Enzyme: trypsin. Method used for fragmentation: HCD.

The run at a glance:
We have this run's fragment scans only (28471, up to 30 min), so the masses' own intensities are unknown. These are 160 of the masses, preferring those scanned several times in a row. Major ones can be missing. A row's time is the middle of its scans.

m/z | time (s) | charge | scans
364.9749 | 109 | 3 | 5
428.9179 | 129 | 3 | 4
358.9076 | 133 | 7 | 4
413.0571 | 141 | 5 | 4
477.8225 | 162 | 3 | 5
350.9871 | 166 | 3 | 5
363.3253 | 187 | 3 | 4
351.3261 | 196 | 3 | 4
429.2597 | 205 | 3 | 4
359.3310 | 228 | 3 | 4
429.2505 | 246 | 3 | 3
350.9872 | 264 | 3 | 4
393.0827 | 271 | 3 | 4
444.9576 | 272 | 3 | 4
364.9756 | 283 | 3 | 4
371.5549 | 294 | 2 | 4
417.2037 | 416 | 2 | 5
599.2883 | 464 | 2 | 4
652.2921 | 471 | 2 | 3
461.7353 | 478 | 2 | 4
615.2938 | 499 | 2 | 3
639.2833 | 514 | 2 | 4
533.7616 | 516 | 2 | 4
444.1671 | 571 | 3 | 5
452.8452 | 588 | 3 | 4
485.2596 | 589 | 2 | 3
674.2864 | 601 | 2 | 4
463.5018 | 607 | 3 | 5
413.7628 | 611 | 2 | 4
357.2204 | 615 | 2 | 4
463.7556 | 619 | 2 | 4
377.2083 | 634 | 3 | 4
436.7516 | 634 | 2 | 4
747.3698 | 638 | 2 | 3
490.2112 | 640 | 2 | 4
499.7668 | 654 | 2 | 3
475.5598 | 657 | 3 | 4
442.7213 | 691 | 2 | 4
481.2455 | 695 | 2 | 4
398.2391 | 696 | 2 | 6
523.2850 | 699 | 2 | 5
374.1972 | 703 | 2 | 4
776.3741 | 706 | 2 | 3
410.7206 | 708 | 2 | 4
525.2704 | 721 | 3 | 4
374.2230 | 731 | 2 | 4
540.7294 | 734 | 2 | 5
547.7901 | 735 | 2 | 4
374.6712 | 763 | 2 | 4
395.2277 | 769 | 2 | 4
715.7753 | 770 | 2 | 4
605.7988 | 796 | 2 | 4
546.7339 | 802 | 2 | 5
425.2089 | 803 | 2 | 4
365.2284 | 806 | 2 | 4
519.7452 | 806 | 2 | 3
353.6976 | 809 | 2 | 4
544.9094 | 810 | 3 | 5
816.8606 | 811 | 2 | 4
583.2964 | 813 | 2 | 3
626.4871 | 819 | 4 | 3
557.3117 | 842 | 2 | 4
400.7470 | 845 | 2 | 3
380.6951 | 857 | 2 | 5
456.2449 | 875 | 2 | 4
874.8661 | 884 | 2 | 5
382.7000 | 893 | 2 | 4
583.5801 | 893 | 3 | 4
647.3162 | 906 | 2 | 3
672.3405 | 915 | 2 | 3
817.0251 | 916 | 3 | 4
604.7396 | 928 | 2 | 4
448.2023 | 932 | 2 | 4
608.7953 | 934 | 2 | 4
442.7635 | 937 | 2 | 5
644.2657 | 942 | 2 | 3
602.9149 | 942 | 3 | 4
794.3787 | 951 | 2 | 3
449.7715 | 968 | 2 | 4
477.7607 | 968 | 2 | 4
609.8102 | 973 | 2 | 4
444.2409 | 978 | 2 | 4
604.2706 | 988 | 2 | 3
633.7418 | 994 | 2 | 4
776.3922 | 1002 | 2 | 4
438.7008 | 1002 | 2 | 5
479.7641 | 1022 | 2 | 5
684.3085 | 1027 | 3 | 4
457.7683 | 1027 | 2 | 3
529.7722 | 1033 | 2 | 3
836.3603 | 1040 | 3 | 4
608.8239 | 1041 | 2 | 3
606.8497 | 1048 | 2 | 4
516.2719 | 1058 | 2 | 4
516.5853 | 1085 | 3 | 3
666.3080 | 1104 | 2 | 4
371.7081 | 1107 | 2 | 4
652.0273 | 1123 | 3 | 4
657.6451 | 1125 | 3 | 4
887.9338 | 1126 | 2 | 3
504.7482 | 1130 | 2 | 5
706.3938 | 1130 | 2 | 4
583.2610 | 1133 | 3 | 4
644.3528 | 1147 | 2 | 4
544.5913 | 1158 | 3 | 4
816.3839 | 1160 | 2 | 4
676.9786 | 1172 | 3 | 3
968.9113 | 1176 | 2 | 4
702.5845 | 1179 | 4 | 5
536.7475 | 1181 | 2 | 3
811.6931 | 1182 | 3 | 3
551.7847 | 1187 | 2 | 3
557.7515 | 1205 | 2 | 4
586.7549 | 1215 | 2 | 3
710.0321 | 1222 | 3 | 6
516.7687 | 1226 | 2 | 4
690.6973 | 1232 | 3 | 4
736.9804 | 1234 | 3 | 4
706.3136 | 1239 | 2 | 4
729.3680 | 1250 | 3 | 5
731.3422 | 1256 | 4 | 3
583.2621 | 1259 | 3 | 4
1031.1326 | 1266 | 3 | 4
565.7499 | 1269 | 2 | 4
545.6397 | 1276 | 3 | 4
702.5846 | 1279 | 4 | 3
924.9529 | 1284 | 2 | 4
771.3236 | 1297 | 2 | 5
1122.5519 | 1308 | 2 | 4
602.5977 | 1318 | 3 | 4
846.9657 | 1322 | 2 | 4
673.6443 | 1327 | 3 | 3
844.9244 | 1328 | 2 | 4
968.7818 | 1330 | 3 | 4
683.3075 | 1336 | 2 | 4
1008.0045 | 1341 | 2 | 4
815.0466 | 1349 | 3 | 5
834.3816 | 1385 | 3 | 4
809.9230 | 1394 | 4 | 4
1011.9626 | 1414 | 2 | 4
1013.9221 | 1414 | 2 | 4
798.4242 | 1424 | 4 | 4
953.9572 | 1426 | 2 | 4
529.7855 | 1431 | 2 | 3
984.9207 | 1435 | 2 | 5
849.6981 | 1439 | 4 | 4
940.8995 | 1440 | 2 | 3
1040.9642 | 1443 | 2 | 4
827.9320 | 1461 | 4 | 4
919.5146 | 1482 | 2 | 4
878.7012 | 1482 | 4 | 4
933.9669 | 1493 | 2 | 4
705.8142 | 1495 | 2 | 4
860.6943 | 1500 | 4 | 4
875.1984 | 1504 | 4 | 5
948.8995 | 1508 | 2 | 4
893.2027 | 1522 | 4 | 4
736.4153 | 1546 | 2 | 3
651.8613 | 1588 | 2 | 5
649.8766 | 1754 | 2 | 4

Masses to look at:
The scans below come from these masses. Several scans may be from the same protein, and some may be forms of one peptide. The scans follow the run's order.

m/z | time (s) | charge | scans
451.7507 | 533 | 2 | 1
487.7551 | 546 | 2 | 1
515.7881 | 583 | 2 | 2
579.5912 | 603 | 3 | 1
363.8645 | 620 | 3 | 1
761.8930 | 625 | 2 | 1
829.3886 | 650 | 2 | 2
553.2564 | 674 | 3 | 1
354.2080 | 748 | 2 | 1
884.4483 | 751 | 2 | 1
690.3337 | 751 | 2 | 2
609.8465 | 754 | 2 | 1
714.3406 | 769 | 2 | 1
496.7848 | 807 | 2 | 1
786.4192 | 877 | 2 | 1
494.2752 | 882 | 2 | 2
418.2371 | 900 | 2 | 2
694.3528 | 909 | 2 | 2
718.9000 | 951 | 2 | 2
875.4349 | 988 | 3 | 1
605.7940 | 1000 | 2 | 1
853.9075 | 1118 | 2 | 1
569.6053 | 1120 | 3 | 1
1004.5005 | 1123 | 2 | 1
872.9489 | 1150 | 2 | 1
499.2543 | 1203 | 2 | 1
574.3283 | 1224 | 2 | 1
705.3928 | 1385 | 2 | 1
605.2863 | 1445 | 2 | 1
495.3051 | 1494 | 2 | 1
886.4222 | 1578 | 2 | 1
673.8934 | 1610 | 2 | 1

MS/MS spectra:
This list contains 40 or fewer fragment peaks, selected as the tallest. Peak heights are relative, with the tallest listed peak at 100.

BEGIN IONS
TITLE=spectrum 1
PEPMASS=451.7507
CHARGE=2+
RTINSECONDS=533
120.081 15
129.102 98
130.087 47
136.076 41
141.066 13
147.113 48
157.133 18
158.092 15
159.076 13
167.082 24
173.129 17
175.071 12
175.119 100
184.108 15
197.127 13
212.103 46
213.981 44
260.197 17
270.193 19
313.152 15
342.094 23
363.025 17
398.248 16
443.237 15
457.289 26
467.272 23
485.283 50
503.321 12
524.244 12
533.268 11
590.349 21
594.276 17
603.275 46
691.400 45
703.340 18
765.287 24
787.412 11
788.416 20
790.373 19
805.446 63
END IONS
Candidates, best first: {"PNTSTAALK": "almost certain"}
Marked peaks:
y1	147.113
y2	260.197
y5	503.321
y6	590.349
y7	691.400
y8	805.446
b2	212.103
b3	313.152
y1-H2O	129.102
y1-NH3	130.087
y8-NH3	788.416
a2	184.108
prec-NH3²⁺	443.237

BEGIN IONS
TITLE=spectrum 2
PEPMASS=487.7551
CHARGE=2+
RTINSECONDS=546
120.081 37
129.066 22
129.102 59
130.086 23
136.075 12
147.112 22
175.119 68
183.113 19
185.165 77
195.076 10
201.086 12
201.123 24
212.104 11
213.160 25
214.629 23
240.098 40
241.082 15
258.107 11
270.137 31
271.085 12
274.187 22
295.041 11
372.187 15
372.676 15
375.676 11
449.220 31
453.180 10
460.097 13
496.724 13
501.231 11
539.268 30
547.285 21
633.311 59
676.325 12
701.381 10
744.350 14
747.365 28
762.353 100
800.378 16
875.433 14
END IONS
Candidates, best first: {"VIESYAHR": "almost certain"}
Marked peaks:
y1	175.119
y5	633.311
y6	762.353
y7	875.433
b2	213.160
y6-H2O²⁺	372.676
a2	185.165
Imm-Y	136.075

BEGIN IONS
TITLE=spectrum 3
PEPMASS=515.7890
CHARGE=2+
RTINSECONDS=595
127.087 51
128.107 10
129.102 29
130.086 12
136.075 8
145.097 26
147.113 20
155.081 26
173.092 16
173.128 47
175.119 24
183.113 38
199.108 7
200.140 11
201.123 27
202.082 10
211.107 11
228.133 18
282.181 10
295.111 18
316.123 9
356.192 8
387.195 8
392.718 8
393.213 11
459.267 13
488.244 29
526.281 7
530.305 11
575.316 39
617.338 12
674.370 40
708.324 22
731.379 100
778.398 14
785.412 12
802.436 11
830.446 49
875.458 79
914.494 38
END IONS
Candidates, best first: {"VTVGGSAAAAAR": "highly likely"}
Marked peaks:
y1	175.119
y5	459.267
y6	530.305
y7	617.338
y9	731.379
y10	830.446
b2	201.123
b10	785.412
b2-H2O	183.113
b3-H2O	282.181
a2	173.128
int(GGS)	202.082

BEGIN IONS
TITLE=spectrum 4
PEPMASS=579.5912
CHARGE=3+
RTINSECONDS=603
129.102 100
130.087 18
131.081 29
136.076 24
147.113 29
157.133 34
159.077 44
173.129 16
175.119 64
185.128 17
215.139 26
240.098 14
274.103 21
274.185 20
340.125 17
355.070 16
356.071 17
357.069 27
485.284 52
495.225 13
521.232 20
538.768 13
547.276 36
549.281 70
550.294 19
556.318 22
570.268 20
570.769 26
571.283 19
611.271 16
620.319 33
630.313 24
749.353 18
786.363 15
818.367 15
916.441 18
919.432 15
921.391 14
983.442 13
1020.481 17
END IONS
Candidates, best first: {"TGDEIHTSM[Oxidation]EAGAM[Oxidation]VR": "almost certain"}
Marked peaks:
y1	175.119
y2	274.185
y5	549.281
y6	620.319
y11²⁺	611.271
y15²⁺	818.367
b2	159.077
b3	274.103
y5-CH4SO	485.284
y6-CH4SO	556.318
y9-CH4SO	919.432
y10-CH4SO	1020.481
y15-CH4SO²⁺	786.363
a2	131.081

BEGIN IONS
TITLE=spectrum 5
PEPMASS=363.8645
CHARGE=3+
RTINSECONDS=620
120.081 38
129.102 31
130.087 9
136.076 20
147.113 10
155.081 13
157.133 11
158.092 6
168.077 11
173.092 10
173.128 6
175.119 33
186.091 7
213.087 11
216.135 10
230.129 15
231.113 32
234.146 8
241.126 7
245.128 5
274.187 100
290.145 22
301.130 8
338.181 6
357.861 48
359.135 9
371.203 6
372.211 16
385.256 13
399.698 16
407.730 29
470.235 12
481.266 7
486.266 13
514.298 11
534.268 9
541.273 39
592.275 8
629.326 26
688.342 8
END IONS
Candidates, best first: {"QFATRPDVR": "almost certain"}
Marked peaks:
y1	175.119
y2	274.187
y4	486.266
y6²⁺	372.211
y7²⁺	407.730
y8²⁺	481.266
y1-NH3	158.092
y3-H2O	371.203
b7-H2O²⁺	399.698
prec-H2O³⁺	357.861
int(AT-H2O)	155.081
int(AT)	173.092
int(PD)	213.087
int(TRPD)	470.235
Imm-F	120.081

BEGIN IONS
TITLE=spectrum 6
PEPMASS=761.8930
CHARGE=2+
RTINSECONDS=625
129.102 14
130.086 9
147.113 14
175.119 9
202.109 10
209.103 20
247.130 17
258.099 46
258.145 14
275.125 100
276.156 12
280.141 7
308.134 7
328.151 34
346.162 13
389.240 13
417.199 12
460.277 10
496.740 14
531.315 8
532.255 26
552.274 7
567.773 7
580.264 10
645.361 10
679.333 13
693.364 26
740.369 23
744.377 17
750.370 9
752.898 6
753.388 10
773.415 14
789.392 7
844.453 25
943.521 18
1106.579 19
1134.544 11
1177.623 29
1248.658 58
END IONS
Candidates, best first: {"HHAAYVAGANAALEK": "almost certain"}
Marked peaks:
y1	147.113
y2	276.156
y3	389.240
y4	460.277
y5	531.315
y6	645.361
y8	773.415
y9	844.453
y10	943.521
y11	1106.579
y12	1177.623
y13	1248.658
y14²⁺	693.364
b2	275.125
b3	346.162
b4	417.199
b5	580.264
b6	679.333
b7	750.370
b10²⁺	496.740
b11²⁺	532.255
b12	1134.544
b12²⁺	567.773
y1-H2O	129.102
y1-NH3	130.086
y2-H2O	258.145
b3-H2O	328.151
a2	247.130
int(HA)	209.103
int(HAA)	280.141

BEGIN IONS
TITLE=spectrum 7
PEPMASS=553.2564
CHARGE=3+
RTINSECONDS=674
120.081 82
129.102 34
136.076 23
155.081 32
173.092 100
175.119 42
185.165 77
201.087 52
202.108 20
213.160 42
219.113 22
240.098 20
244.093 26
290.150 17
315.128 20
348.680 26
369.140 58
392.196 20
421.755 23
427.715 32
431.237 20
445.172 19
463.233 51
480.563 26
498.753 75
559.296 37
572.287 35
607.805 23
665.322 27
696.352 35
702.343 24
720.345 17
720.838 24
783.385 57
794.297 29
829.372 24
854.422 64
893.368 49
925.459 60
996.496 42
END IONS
Candidates, best first: {"AEQDAFAAASHQNAAR": "highly likely"}
Marked peaks:
y1	175.119
y4	431.237
y5	559.296
y6	696.352
y6²⁺	348.680
y7	783.385
y7²⁺	392.196
y8	854.422
y8²⁺	427.715
y9	925.459
y9²⁺	463.233
y10	996.496
y10²⁺	498.753
y11²⁺	572.287
y12²⁺	607.805
y13²⁺	665.322
b2	201.087
y14-H2O²⁺	720.345
y14-NH3²⁺	720.838
a2	173.092
int(AF)	219.113
int(QD)	244.093
int(AFA)	290.150
int(QDA)	315.128
Imm-F	120.081

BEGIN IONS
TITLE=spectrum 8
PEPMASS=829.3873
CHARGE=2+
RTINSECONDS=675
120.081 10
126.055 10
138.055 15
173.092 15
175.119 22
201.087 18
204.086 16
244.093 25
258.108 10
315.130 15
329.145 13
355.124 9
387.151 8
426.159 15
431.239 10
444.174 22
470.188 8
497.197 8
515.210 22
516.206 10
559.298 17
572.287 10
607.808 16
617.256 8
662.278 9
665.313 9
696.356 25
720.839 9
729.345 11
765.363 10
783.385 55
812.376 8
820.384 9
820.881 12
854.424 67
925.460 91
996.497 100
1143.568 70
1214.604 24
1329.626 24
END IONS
Same neutral mass as scan 7, in a different charge state and at about the same time. Shared peaks include scan 7's y6, y7, y8, y9, y10, y11²⁺, y12²⁺ and y13²⁺.
Candidates, best first: {"AEQDAFAAASHQNAAR": "almost certain"}
Marked peaks:
y1	175.119
y4	431.239
y5	559.298
y6	696.356
y7	783.385
y8	854.424
y9	925.460
y10	996.497
y11	1143.568
y11²⁺	572.287
y12	1214.604
y12²⁺	607.808
y13	1329.626
y13²⁺	665.313
y14²⁺	729.345
b2	201.087
b3	329.145
b4	444.174
b5	515.210
b6	662.278
y14-NH3²⁺	720.839
b4-H2O	426.159
b5-H2O	497.197
a2	173.092
prec-H2O²⁺	820.384
prec-NH3²⁺	820.881
int(QD)	244.093
int(EQ)	258.108
int(QDA)	315.130
Imm-F	120.081

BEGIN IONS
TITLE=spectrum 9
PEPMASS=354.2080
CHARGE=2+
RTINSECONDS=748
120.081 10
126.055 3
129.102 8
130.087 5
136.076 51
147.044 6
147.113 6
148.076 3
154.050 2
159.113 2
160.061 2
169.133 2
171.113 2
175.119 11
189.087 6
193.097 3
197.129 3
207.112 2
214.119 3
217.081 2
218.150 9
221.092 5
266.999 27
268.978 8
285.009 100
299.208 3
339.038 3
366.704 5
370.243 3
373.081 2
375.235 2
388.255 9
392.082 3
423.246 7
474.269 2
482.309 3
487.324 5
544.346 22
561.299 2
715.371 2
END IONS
Candidates, best first: {"YGVGLAK": "almost certain"}
Marked peaks:
y1	147.113
y2	218.150
y4	388.255
y5	487.324
y6	544.346
b2	221.092
b6	561.299
y1-H2O	129.102
y1-NH3	130.087
y4-H2O	370.243
a2	193.097
int(GVG)	214.119
Imm-Y	136.076

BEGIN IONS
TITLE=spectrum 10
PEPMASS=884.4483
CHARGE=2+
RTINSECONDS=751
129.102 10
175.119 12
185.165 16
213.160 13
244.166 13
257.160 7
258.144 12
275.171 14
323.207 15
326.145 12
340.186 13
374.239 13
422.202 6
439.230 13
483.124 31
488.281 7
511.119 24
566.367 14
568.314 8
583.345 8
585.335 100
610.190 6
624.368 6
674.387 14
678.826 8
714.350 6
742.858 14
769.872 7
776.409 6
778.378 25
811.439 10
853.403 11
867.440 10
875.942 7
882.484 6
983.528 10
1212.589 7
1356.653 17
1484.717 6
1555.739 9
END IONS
Candidates, best first: {"IVAGAGSNDTAHSVELAR": "almost certain"}
Marked peaks:
y1	175.119
y4	488.281
y6	674.387
y7	811.439
y8	882.484
y9	983.528
y11	1212.589
y13	1356.653
y13²⁺	678.826
y14²⁺	714.350
y15	1484.717
y15²⁺	742.858
y16	1555.739
y16²⁺	778.378
b2	213.160
y16-NH3²⁺	769.872
b4-H2O	323.207
a2	185.165
prec-NH3²⁺	875.942

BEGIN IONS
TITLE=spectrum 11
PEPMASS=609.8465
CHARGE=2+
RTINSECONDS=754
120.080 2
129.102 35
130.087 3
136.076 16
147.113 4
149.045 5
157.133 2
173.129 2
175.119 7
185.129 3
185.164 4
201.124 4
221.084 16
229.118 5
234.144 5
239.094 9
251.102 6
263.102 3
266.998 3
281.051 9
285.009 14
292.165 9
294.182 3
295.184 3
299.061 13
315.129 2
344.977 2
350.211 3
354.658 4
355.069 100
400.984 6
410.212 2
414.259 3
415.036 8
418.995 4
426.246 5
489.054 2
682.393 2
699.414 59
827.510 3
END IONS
Candidates, best first: {"LDYKPVVQTR": "highly likely"}
Marked peaks:
y1	175.119
y6	699.414
y6²⁺	350.211
y7	827.510
y7²⁺	414.259
b2	229.118
y6-NH3	682.393
a2	201.124
Imm-Y	136.076

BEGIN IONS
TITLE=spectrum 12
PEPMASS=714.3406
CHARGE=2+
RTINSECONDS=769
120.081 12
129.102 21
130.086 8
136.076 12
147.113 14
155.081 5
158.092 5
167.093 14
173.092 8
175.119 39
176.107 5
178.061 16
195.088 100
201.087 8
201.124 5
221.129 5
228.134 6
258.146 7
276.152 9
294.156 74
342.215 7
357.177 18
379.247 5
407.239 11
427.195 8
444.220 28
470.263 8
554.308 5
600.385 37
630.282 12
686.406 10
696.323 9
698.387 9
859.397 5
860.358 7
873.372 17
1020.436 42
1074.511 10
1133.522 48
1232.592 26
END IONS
Candidates, best first: {"GHVIFNEGEPGDR picked at isotope +1": "almost certain"}
Marked peaks:
y1	175.119
y4	444.220
y6	630.282
y8	873.372
y9	1020.436
y10	1133.522
y11	1232.592
b2	195.088
b3	294.156
b4	407.239
b5	554.308
y1-NH3	158.092
y4-NH3	427.195
a2	167.093
a4	379.247
int(PG)	155.081
Imm-F	120.081

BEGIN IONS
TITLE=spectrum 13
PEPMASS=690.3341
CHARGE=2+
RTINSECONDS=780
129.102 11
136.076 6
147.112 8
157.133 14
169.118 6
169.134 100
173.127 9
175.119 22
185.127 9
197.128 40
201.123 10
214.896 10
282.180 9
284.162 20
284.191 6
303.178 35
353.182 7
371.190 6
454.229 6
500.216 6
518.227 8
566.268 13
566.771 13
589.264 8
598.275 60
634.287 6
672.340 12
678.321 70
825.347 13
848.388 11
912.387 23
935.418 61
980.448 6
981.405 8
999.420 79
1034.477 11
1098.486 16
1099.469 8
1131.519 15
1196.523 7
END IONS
Candidates, best first: {"LAPVSSM[Oxidation]PYDGAR": "almost certain"}
Marked peaks:
y1	175.119
y3	303.178
y6	678.321
y7	825.347
y8	912.387
y9	999.420
y9²⁺	500.216
y10	1098.486
y11²⁺	598.275
b2	185.127
b3	282.180
y8-CH4SO	848.388
y9-CH4SO	935.418
y9-H2O	981.405
y11-H2O²⁺	589.264
a2	157.133
int(PV-CO)	169.134
int(PV)	197.128
int(PVS)	284.162
int(PVSS)	371.190
int(PVSSM[Oxidation])	518.227
Imm-Y	136.076

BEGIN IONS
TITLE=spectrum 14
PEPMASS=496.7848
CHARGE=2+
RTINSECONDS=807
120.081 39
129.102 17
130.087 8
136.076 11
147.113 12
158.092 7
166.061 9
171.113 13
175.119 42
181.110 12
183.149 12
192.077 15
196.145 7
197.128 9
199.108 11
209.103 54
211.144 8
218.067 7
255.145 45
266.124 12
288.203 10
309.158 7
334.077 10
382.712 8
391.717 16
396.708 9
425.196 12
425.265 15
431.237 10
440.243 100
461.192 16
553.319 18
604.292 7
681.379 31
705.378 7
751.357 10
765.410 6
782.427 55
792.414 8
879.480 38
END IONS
Candidates, best first: {"IPTQQHIR": "almost certain"}
Marked peaks:
y1	175.119
y2	288.203
y3	425.265
y4	553.319
y5	681.379
y6	782.427
y6²⁺	391.717
y7	879.480
b2	211.144
y1-NH3	158.092
y6-H2O²⁺	382.712
y7-H2O²⁺	431.237
a2	183.149
int(PT-CO)	171.113
int(PT)	199.108
int(QH)	266.124

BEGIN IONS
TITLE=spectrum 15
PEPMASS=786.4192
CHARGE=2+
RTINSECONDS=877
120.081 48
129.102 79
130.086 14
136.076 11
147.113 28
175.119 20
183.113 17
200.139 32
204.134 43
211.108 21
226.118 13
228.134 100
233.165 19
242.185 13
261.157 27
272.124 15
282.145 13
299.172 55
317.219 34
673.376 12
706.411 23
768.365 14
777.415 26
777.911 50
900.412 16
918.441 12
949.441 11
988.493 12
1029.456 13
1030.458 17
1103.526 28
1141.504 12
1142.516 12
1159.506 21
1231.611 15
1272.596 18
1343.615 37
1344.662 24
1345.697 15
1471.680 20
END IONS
Candidates, best first: {"QVLKDAEDNEILGK": "almost certain"}
Marked peaks:
y1	147.113
y2	204.134
y3	317.219
y9	988.493
y10	1103.526
y11	1231.611
b2	228.134
b10	1142.516
y1-H2O	129.102
y1-NH3	130.086
b2-NH3	211.108
a2	200.139
prec-H2O²⁺	777.415
prec-NH3²⁺	777.911
int(LK)	242.185

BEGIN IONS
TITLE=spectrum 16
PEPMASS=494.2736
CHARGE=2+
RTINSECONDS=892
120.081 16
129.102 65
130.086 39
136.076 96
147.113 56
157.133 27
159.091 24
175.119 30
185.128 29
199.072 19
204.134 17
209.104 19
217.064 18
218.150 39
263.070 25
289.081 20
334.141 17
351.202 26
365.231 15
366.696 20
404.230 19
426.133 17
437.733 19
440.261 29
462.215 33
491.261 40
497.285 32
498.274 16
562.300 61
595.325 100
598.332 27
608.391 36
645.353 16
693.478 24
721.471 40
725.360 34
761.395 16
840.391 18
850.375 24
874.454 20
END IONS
Candidates, best first: {"IAAHPFFGK": "almost certain"}
Marked peaks:
y1	147.113
y2	204.134
y3	351.202
y4	498.274
y5	595.325
y6²⁺	366.696
y8	874.454
y8²⁺	437.733
b2	185.128
y1-H2O	129.102
y1-NH3	130.086
a2	157.133
Imm-F	120.081
Probable second peptide in the scan: LVRPAAIYTGPAPR (3+, m/z 494.63): y1 175.119, y4 440.261, y5 497.285, y6 598.332, b6 608.391, b7 721.471, y7 761.395

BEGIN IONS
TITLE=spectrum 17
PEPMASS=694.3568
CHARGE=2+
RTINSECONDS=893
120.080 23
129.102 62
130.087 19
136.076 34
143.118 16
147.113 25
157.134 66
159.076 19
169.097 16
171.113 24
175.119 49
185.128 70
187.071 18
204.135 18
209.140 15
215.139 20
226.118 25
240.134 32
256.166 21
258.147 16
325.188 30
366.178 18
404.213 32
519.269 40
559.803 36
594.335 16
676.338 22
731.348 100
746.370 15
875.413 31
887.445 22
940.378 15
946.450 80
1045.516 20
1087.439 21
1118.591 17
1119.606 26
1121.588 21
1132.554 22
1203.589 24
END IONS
Candidates, best first: {"ALASVAEQDVAEGK": "almost certain"}
Marked peaks:
y1	147.113
y2	204.135
y4	404.213
y7	746.370
y8	875.413
y9	946.450
y10	1045.516
y11	1132.554
y12	1203.589
b2	185.128
b3	256.166
y1-H2O	129.102
y1-NH3	130.087
b4-H2O	325.188
a2	157.134
int(ASV-H2O)	240.134
int(ASV)	258.147

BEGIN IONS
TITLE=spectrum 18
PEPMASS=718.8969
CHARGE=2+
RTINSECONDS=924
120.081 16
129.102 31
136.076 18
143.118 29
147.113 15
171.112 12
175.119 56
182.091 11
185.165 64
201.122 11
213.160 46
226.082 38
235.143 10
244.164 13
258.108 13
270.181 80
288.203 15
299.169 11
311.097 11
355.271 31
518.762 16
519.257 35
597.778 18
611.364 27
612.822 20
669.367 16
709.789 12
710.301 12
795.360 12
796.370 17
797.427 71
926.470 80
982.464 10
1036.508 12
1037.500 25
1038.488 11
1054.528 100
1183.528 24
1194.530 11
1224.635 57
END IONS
Candidates, best first: {"VLGIQEGESHVIR": "almost certain"}
Marked peaks:
y1	175.119
y2	288.203
y5	611.364
y7	797.427
y8	926.470
y9	1054.528
y11	1224.635
y11²⁺	612.822
y12²⁺	669.367
b2	213.160
b3	270.181
y9-H2O	1036.508
y9-NH3	1037.500
y9-H2O²⁺	518.762
y9-NH3²⁺	519.257
a2	185.165
int(LG-CO)	143.118
int(LG)	171.112
int(QE)	258.108
int(GIQ)	299.169

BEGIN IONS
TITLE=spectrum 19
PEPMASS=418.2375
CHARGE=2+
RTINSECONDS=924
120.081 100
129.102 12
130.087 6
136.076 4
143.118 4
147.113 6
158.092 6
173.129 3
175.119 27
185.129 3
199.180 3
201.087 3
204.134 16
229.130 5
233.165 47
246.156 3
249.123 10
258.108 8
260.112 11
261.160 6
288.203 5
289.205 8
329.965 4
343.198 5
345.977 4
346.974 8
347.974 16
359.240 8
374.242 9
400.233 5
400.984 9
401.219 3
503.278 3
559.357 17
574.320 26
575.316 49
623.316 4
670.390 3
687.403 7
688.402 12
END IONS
Candidates, best first: {"FISELAR": "more likely than not"}
Marked peaks:
y1	175.119
y2	246.156
y3	359.240
y5	575.316
y6	688.402
b2	261.160
y1-NH3	158.092
y2-NH3	229.130
y6-H2O	670.390
a2	233.165
int(LA)	185.129
Imm-F	120.081

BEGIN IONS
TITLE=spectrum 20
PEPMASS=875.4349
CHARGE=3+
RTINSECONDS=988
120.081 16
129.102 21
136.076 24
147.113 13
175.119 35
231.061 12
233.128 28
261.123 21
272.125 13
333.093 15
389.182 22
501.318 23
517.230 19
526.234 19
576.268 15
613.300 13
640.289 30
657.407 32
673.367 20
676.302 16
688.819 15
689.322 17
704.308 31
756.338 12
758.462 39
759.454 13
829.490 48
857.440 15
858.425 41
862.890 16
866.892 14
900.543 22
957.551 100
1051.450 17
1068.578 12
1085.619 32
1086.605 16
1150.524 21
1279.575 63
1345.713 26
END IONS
Candidates, best first: {"VESHNHPSYVEPYQGAATGVGGIVR": "almost certain"}
Marked peaks:
y1	175.119
y5	501.318
y7	657.407
y8	758.462
y9	829.490
y10	900.543
y11	957.551
y12	1085.619
y14	1345.713
y14²⁺	673.367
b6	704.308
b9	1051.450
b9²⁺	526.234
b10	1150.524
b11	1279.575
b11²⁺	640.289
b12²⁺	688.819
b15²⁺	862.890
y12-NH3	1068.578
b9-H2O²⁺	517.230
int(PY-CO)	233.128
int(PY)	261.123
int(PYQ)	389.182
int(PSYVE)	576.268
Imm-Y	136.076
b12²⁺ isotope	689.322

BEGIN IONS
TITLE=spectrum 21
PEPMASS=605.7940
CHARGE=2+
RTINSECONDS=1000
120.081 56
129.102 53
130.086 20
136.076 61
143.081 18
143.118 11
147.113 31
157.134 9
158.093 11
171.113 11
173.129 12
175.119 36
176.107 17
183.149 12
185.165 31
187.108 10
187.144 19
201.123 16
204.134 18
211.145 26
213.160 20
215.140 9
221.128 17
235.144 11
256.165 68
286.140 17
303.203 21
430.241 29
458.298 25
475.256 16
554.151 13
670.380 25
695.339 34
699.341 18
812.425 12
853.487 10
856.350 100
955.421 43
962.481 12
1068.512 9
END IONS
Candidates, best first: {"AALVC[+58.0055]GYGDVGK": "highly likely"}
Marked peaks:
y1	147.113
y2	204.134
y3	303.203
y5	475.256
y7	695.339
y8	856.350
y9	955.421
y10	1068.512
b2	143.081
b3	256.165
y1-H2O	129.102
y1-NH3	130.086
y2-NH3	187.108
int(LV-CO)	185.165
int(LV)	213.160
Imm-Y	136.076

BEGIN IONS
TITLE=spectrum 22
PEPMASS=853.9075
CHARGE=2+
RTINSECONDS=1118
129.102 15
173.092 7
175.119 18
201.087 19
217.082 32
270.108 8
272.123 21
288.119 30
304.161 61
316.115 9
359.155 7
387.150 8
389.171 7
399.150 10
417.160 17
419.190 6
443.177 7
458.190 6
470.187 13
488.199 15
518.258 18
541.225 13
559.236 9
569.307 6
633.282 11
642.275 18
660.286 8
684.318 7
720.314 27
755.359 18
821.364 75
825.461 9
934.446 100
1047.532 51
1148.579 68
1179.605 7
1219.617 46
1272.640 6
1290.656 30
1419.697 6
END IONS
Candidates, best first: {"TDAEAATLITSDVDER": "almost certain"}
Marked peaks:
y1	175.119
y2	304.161
y3	419.190
y4	518.258
y5	633.282
y6	720.314
y7	821.364
y8	934.446
y9	1047.532
y10	1148.579
y11	1219.617
y12	1290.656
y13	1419.697
b2	217.082
b3	288.119
b4	417.160
b5	488.199
b6	559.236
b7	660.286
y12-H2O	1272.640
b3-H2O	270.108
b4-H2O	399.150
b5-H2O	470.187
b6-H2O	541.225
b7-H2O	642.275
b8-H2O	755.359
int(AT)	173.092
int(AE)	201.087
int(AEA)	272.123
int(DAE)	316.115
int(DAEA)	387.150

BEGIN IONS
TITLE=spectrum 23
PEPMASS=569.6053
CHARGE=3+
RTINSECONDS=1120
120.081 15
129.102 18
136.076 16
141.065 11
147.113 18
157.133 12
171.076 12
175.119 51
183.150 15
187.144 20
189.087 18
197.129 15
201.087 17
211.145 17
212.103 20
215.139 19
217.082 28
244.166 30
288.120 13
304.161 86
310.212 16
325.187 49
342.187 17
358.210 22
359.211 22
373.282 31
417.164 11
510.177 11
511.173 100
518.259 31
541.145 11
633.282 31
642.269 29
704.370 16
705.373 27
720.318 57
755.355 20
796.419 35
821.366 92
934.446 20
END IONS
The same neutral mass as scan 22, in a different charge state and at about the same time. The peaks in common include that scan's b4, y1, y2, y4, y5, y6, y7 and y8.
Candidates, best first: {"TDAEAATLITSDVDER": "almost certain"}
Marked peaks:
y1	175.119
y2	304.161
y4	518.259
y5	633.282
y6	720.318
y7	821.366
y8	934.446
b2	217.082
b3	288.120
b4	417.164
b7-H2O	642.269
b8-H2O	755.355
a2	189.087
int(TL-CO)	187.144
int(TL-H2O)	197.129
int(AE)	201.087
int(TL)	215.139

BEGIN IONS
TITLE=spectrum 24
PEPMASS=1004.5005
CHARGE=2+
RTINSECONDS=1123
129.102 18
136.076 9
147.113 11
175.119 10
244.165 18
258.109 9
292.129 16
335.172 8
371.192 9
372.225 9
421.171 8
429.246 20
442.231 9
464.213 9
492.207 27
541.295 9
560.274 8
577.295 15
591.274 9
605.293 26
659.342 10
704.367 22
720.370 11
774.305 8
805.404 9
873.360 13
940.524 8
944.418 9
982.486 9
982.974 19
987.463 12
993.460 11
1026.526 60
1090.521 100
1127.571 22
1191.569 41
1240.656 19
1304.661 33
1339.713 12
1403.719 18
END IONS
Candidates, best first: {"AYGAEIVLTPGSEGM[Oxidation]AGAVAK": "highly likely"}
Marked peaks:
y1	147.113
y8	720.370
y11	993.460
y12	1090.521
y13	1191.569
y14	1304.661
y15	1403.719
b3	292.129
b5	492.207
b6	605.293
b7	704.367
y1-H2O	129.102
y12-CH4SO	1026.526
y13-CH4SO	1127.571
y14-CH4SO	1240.656
y15-CH4SO	1339.713
a5	464.213
a6	577.295
int(GAE)	258.109
int(GAEI)	371.192
int(YGAE)	421.171
Imm-Y	136.076

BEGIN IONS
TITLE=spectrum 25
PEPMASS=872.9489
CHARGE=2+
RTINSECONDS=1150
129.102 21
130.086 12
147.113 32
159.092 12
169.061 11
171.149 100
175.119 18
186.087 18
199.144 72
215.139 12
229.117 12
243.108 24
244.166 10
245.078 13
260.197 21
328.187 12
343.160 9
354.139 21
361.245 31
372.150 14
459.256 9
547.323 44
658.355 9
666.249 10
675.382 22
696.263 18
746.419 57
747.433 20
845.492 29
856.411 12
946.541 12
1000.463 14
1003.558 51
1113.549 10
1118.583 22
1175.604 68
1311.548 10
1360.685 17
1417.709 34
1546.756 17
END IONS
Candidates, best first: {"VVEGGQGDGTVAQWTLK": "almost certain"}
Marked peaks:
y1	147.113
y2	260.197
y3	361.245
y4	547.323
y5	675.382
y6	746.419
y7	845.492
y8	946.541
y9	1003.558
y10	1118.583
y11	1175.604
y13	1360.685
y14	1417.709
y15	1546.756
b2	199.144
b3	328.187
y1-H2O	129.102
y1-NH3	130.086
y5-NH3	658.355
a2	171.149
int(GQ)	186.087
int(TL)	215.139
int(VE)	229.117
int(GGQ)	243.108
int(VEGG)	343.160
int(EGGQ)	372.150
Imm-W	159.092

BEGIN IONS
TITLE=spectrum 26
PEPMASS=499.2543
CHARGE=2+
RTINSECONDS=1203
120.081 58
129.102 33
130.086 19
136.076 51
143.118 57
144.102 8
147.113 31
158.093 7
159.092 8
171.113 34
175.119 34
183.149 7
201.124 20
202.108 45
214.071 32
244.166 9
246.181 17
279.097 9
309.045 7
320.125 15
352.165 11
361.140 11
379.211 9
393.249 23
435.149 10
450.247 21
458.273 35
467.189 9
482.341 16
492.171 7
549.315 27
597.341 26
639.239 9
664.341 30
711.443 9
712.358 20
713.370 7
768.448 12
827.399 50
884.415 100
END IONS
Candidates, best first: {"LGDDGFFVK": "almost certain"}
Marked peaks:
y1	147.113
y2	246.181
y3	393.249
y5	597.341
y7	827.399
y8	884.415
b2	171.113
y1-H2O	129.102
y1-NH3	130.086
a2	143.118
int(DGF)	320.125
int(GFF)	352.165
int(DDGF)	435.149
int(DGFF)	467.189
Imm-F	120.081

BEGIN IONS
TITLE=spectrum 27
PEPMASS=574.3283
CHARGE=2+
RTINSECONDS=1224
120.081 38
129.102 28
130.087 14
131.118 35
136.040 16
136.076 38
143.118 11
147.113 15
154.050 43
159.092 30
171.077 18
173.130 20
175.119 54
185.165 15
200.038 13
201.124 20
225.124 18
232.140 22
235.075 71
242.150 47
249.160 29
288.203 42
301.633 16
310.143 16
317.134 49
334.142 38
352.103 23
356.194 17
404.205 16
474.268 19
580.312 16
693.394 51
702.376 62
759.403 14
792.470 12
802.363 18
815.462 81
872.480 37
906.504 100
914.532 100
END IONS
Candidates, best first: {"LQNVLYEIR": "almost certain"}
Marked peaks:
y1	175.119
y2	288.203
y4	580.312
y5	693.394
y6	792.470
y7	906.504
b2	242.150
b3	356.194
b2-NH3	225.124
Imm-Y	136.076
Probable second peptide in the scan: SM[Oxidation]VLEVLEGR (2+, m/z 574.80): y2 232.140, b2 235.075, b3 334.142, y4 474.268, y6 702.376, y7 815.462, y8 914.532

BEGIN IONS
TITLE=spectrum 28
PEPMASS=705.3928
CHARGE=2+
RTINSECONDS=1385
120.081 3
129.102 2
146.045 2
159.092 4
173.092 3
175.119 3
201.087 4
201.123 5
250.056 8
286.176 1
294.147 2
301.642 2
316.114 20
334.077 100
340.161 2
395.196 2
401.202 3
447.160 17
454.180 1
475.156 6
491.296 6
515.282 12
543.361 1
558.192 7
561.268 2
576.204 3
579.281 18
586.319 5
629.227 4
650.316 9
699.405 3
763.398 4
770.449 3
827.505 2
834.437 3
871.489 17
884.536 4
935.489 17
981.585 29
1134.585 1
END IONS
Candidates, best first: {"AEDIPGGGAVAAILR": "almost certain"}
Marked peaks:
y1	175.119
y5	543.361
y9	827.505
y10	884.536
y11	981.585
y11²⁺	491.296
b2	201.087
b3	316.114
a2	173.092
int(PGGGA)	340.161

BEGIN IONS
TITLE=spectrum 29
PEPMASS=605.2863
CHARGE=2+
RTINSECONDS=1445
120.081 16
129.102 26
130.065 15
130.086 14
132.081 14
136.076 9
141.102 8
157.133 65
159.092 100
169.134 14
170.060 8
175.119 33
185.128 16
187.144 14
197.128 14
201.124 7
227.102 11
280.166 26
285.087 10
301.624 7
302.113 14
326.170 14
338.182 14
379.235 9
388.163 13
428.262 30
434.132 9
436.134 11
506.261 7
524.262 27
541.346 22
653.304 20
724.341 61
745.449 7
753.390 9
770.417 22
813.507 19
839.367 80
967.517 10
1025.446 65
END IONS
Candidates, best first: {"ALWDAEWYR": "almost certain"}
Marked peaks:
y1	175.119
y2	338.182
y3	524.262
y4	653.304
y5	724.341
y6	839.367
y7	1025.446
b2	185.128
a2	157.133
int(WD)	302.113
Imm-Y	136.076
Imm-W	159.092

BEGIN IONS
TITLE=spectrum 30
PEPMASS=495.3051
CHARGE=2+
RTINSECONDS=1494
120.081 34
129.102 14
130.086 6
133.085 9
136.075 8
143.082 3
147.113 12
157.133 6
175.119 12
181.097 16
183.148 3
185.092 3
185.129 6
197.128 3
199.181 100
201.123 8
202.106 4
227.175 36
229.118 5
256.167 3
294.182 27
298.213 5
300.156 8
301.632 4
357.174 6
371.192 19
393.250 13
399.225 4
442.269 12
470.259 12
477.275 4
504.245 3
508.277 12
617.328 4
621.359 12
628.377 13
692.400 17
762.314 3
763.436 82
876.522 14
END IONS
Candidates, best first: {"LLAALDVFK": "almost certain"}
Marked peaks:
y1	147.113
y2	294.182
y3	393.250
y4	508.277
y5	621.359
y6	692.400
y7	763.436
y8	876.522
b2	227.175
b3	298.213
y1-H2O	129.102
y1-NH3	130.086
a2	199.181
int(AA)	143.082
int(LA-CO)	157.133
int(LA)	185.129
int(LD-CO)	201.123
int(LD)	229.118
int(LAA)	256.167
int(ALD)	300.156
int(AALD)	371.192
int(ALDV)	399.225
Imm-F	120.081

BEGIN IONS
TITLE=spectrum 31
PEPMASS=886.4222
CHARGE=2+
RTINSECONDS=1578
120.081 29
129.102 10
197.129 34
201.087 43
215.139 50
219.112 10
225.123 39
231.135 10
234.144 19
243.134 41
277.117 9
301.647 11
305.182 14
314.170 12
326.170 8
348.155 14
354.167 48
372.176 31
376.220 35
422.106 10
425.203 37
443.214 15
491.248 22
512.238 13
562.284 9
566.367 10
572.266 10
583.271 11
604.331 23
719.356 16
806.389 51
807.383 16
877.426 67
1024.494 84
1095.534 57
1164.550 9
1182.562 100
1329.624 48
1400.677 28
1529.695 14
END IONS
Candidates, best first: {"ELEAFSAFASDLDAASK": "almost certain"}
Marked peaks:
y2	234.144
y3	305.182
y4	376.220
y5	491.248
y6	604.331
y7	719.356
y8	806.389
y9	877.426
y10	1024.494
y11	1095.534
y12	1182.562
y13	1329.624
y14	1400.677
b2	243.134
b3	372.176
b4	443.214
y1-H2O	129.102
y12-H2O	1164.550
y12-NH3²⁺	583.271
b2-H2O	225.123
b3-H2O	354.167
b4-H2O	425.203
b5-H2O	572.266
a2	215.139
int(EA)	201.087
int(AF)	219.112
int(LEA)	314.170
int(EAF)	348.155
Imm-F	120.081

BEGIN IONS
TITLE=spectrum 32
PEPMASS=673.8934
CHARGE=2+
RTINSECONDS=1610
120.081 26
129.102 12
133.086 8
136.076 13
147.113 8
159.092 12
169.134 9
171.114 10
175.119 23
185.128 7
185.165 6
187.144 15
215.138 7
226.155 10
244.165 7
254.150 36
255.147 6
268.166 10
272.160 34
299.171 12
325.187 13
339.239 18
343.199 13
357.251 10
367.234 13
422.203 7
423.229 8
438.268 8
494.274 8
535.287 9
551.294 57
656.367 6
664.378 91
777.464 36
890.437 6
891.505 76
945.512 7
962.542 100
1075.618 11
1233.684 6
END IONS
Candidates, best first: {"LGTIANIIGATFR": "almost certain"}
Marked peaks:
y1	175.119
y3	423.229
y4	494.274
y5	551.294
y6	664.378
y7	777.464
y8	891.505
y9	962.542
y10	1075.618
y12	1233.684
b2	171.114
b3	272.160
y9-NH3	945.512
b3-H2O	254.150
b4-H2O	367.234
b5-H2O	438.268
a3	244.165
int(IA)	185.128
int(TI-CO)	187.144
int(TI)	215.138
int(IAN)	299.171
int(GTIA)	343.199
Imm-F	120.081

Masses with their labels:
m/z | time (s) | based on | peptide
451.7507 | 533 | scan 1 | PNTSTAALK
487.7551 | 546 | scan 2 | VIESYAHR
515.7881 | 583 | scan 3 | VTVGGSAAAAAR
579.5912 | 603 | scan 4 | TGDEIHTSM[Oxidation]EAGAM[Oxidation]VR
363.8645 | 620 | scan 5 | QFATRPDVR
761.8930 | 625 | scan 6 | HHAAYVAGANAALEK
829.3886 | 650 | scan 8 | AEQDAFAAASHQNAAR
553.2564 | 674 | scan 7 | AEQDAFAAASHQNAAR
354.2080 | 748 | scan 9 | YGVGLAK
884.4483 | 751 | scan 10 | IVAGAGSNDTAHSVELAR
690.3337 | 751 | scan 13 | LAPVSSM[Oxidation]PYDGAR
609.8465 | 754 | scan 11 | LDYKPVVQTR
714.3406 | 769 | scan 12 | GHVIFNEGEPGDR picked at isotope +1
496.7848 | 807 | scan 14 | IPTQQHIR
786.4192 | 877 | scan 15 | QVLKDAEDNEILGK
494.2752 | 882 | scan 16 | IAAHPFFGK
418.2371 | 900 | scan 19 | FISELAR (uncertain)
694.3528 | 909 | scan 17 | ALASVAEQDVAEGK
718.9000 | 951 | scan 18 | VLGIQEGESHVIR
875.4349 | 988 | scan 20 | VESHNHPSYVEPYQGAATGVGGIVR
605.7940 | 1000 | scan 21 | AALVC[+58.0055]GYGDVGK
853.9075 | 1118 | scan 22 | TDAEAATLITSDVDER
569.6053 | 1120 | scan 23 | TDAEAATLITSDVDER
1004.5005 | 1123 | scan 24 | AYGAEIVLTPGSEGM[Oxidation]AGAVAK
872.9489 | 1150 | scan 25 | VVEGGQGDGTVAQWTLK
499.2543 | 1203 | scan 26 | LGDDGFFVK
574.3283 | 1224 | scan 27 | LQNVLYEIR
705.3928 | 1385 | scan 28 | AEDIPGGGAVAAILR
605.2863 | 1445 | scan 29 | ALWDAEWYR
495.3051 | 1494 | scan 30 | LLAALDVFK
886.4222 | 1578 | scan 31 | ELEAFSAFASDLDAASK
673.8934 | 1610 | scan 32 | LGTIANIIGATFR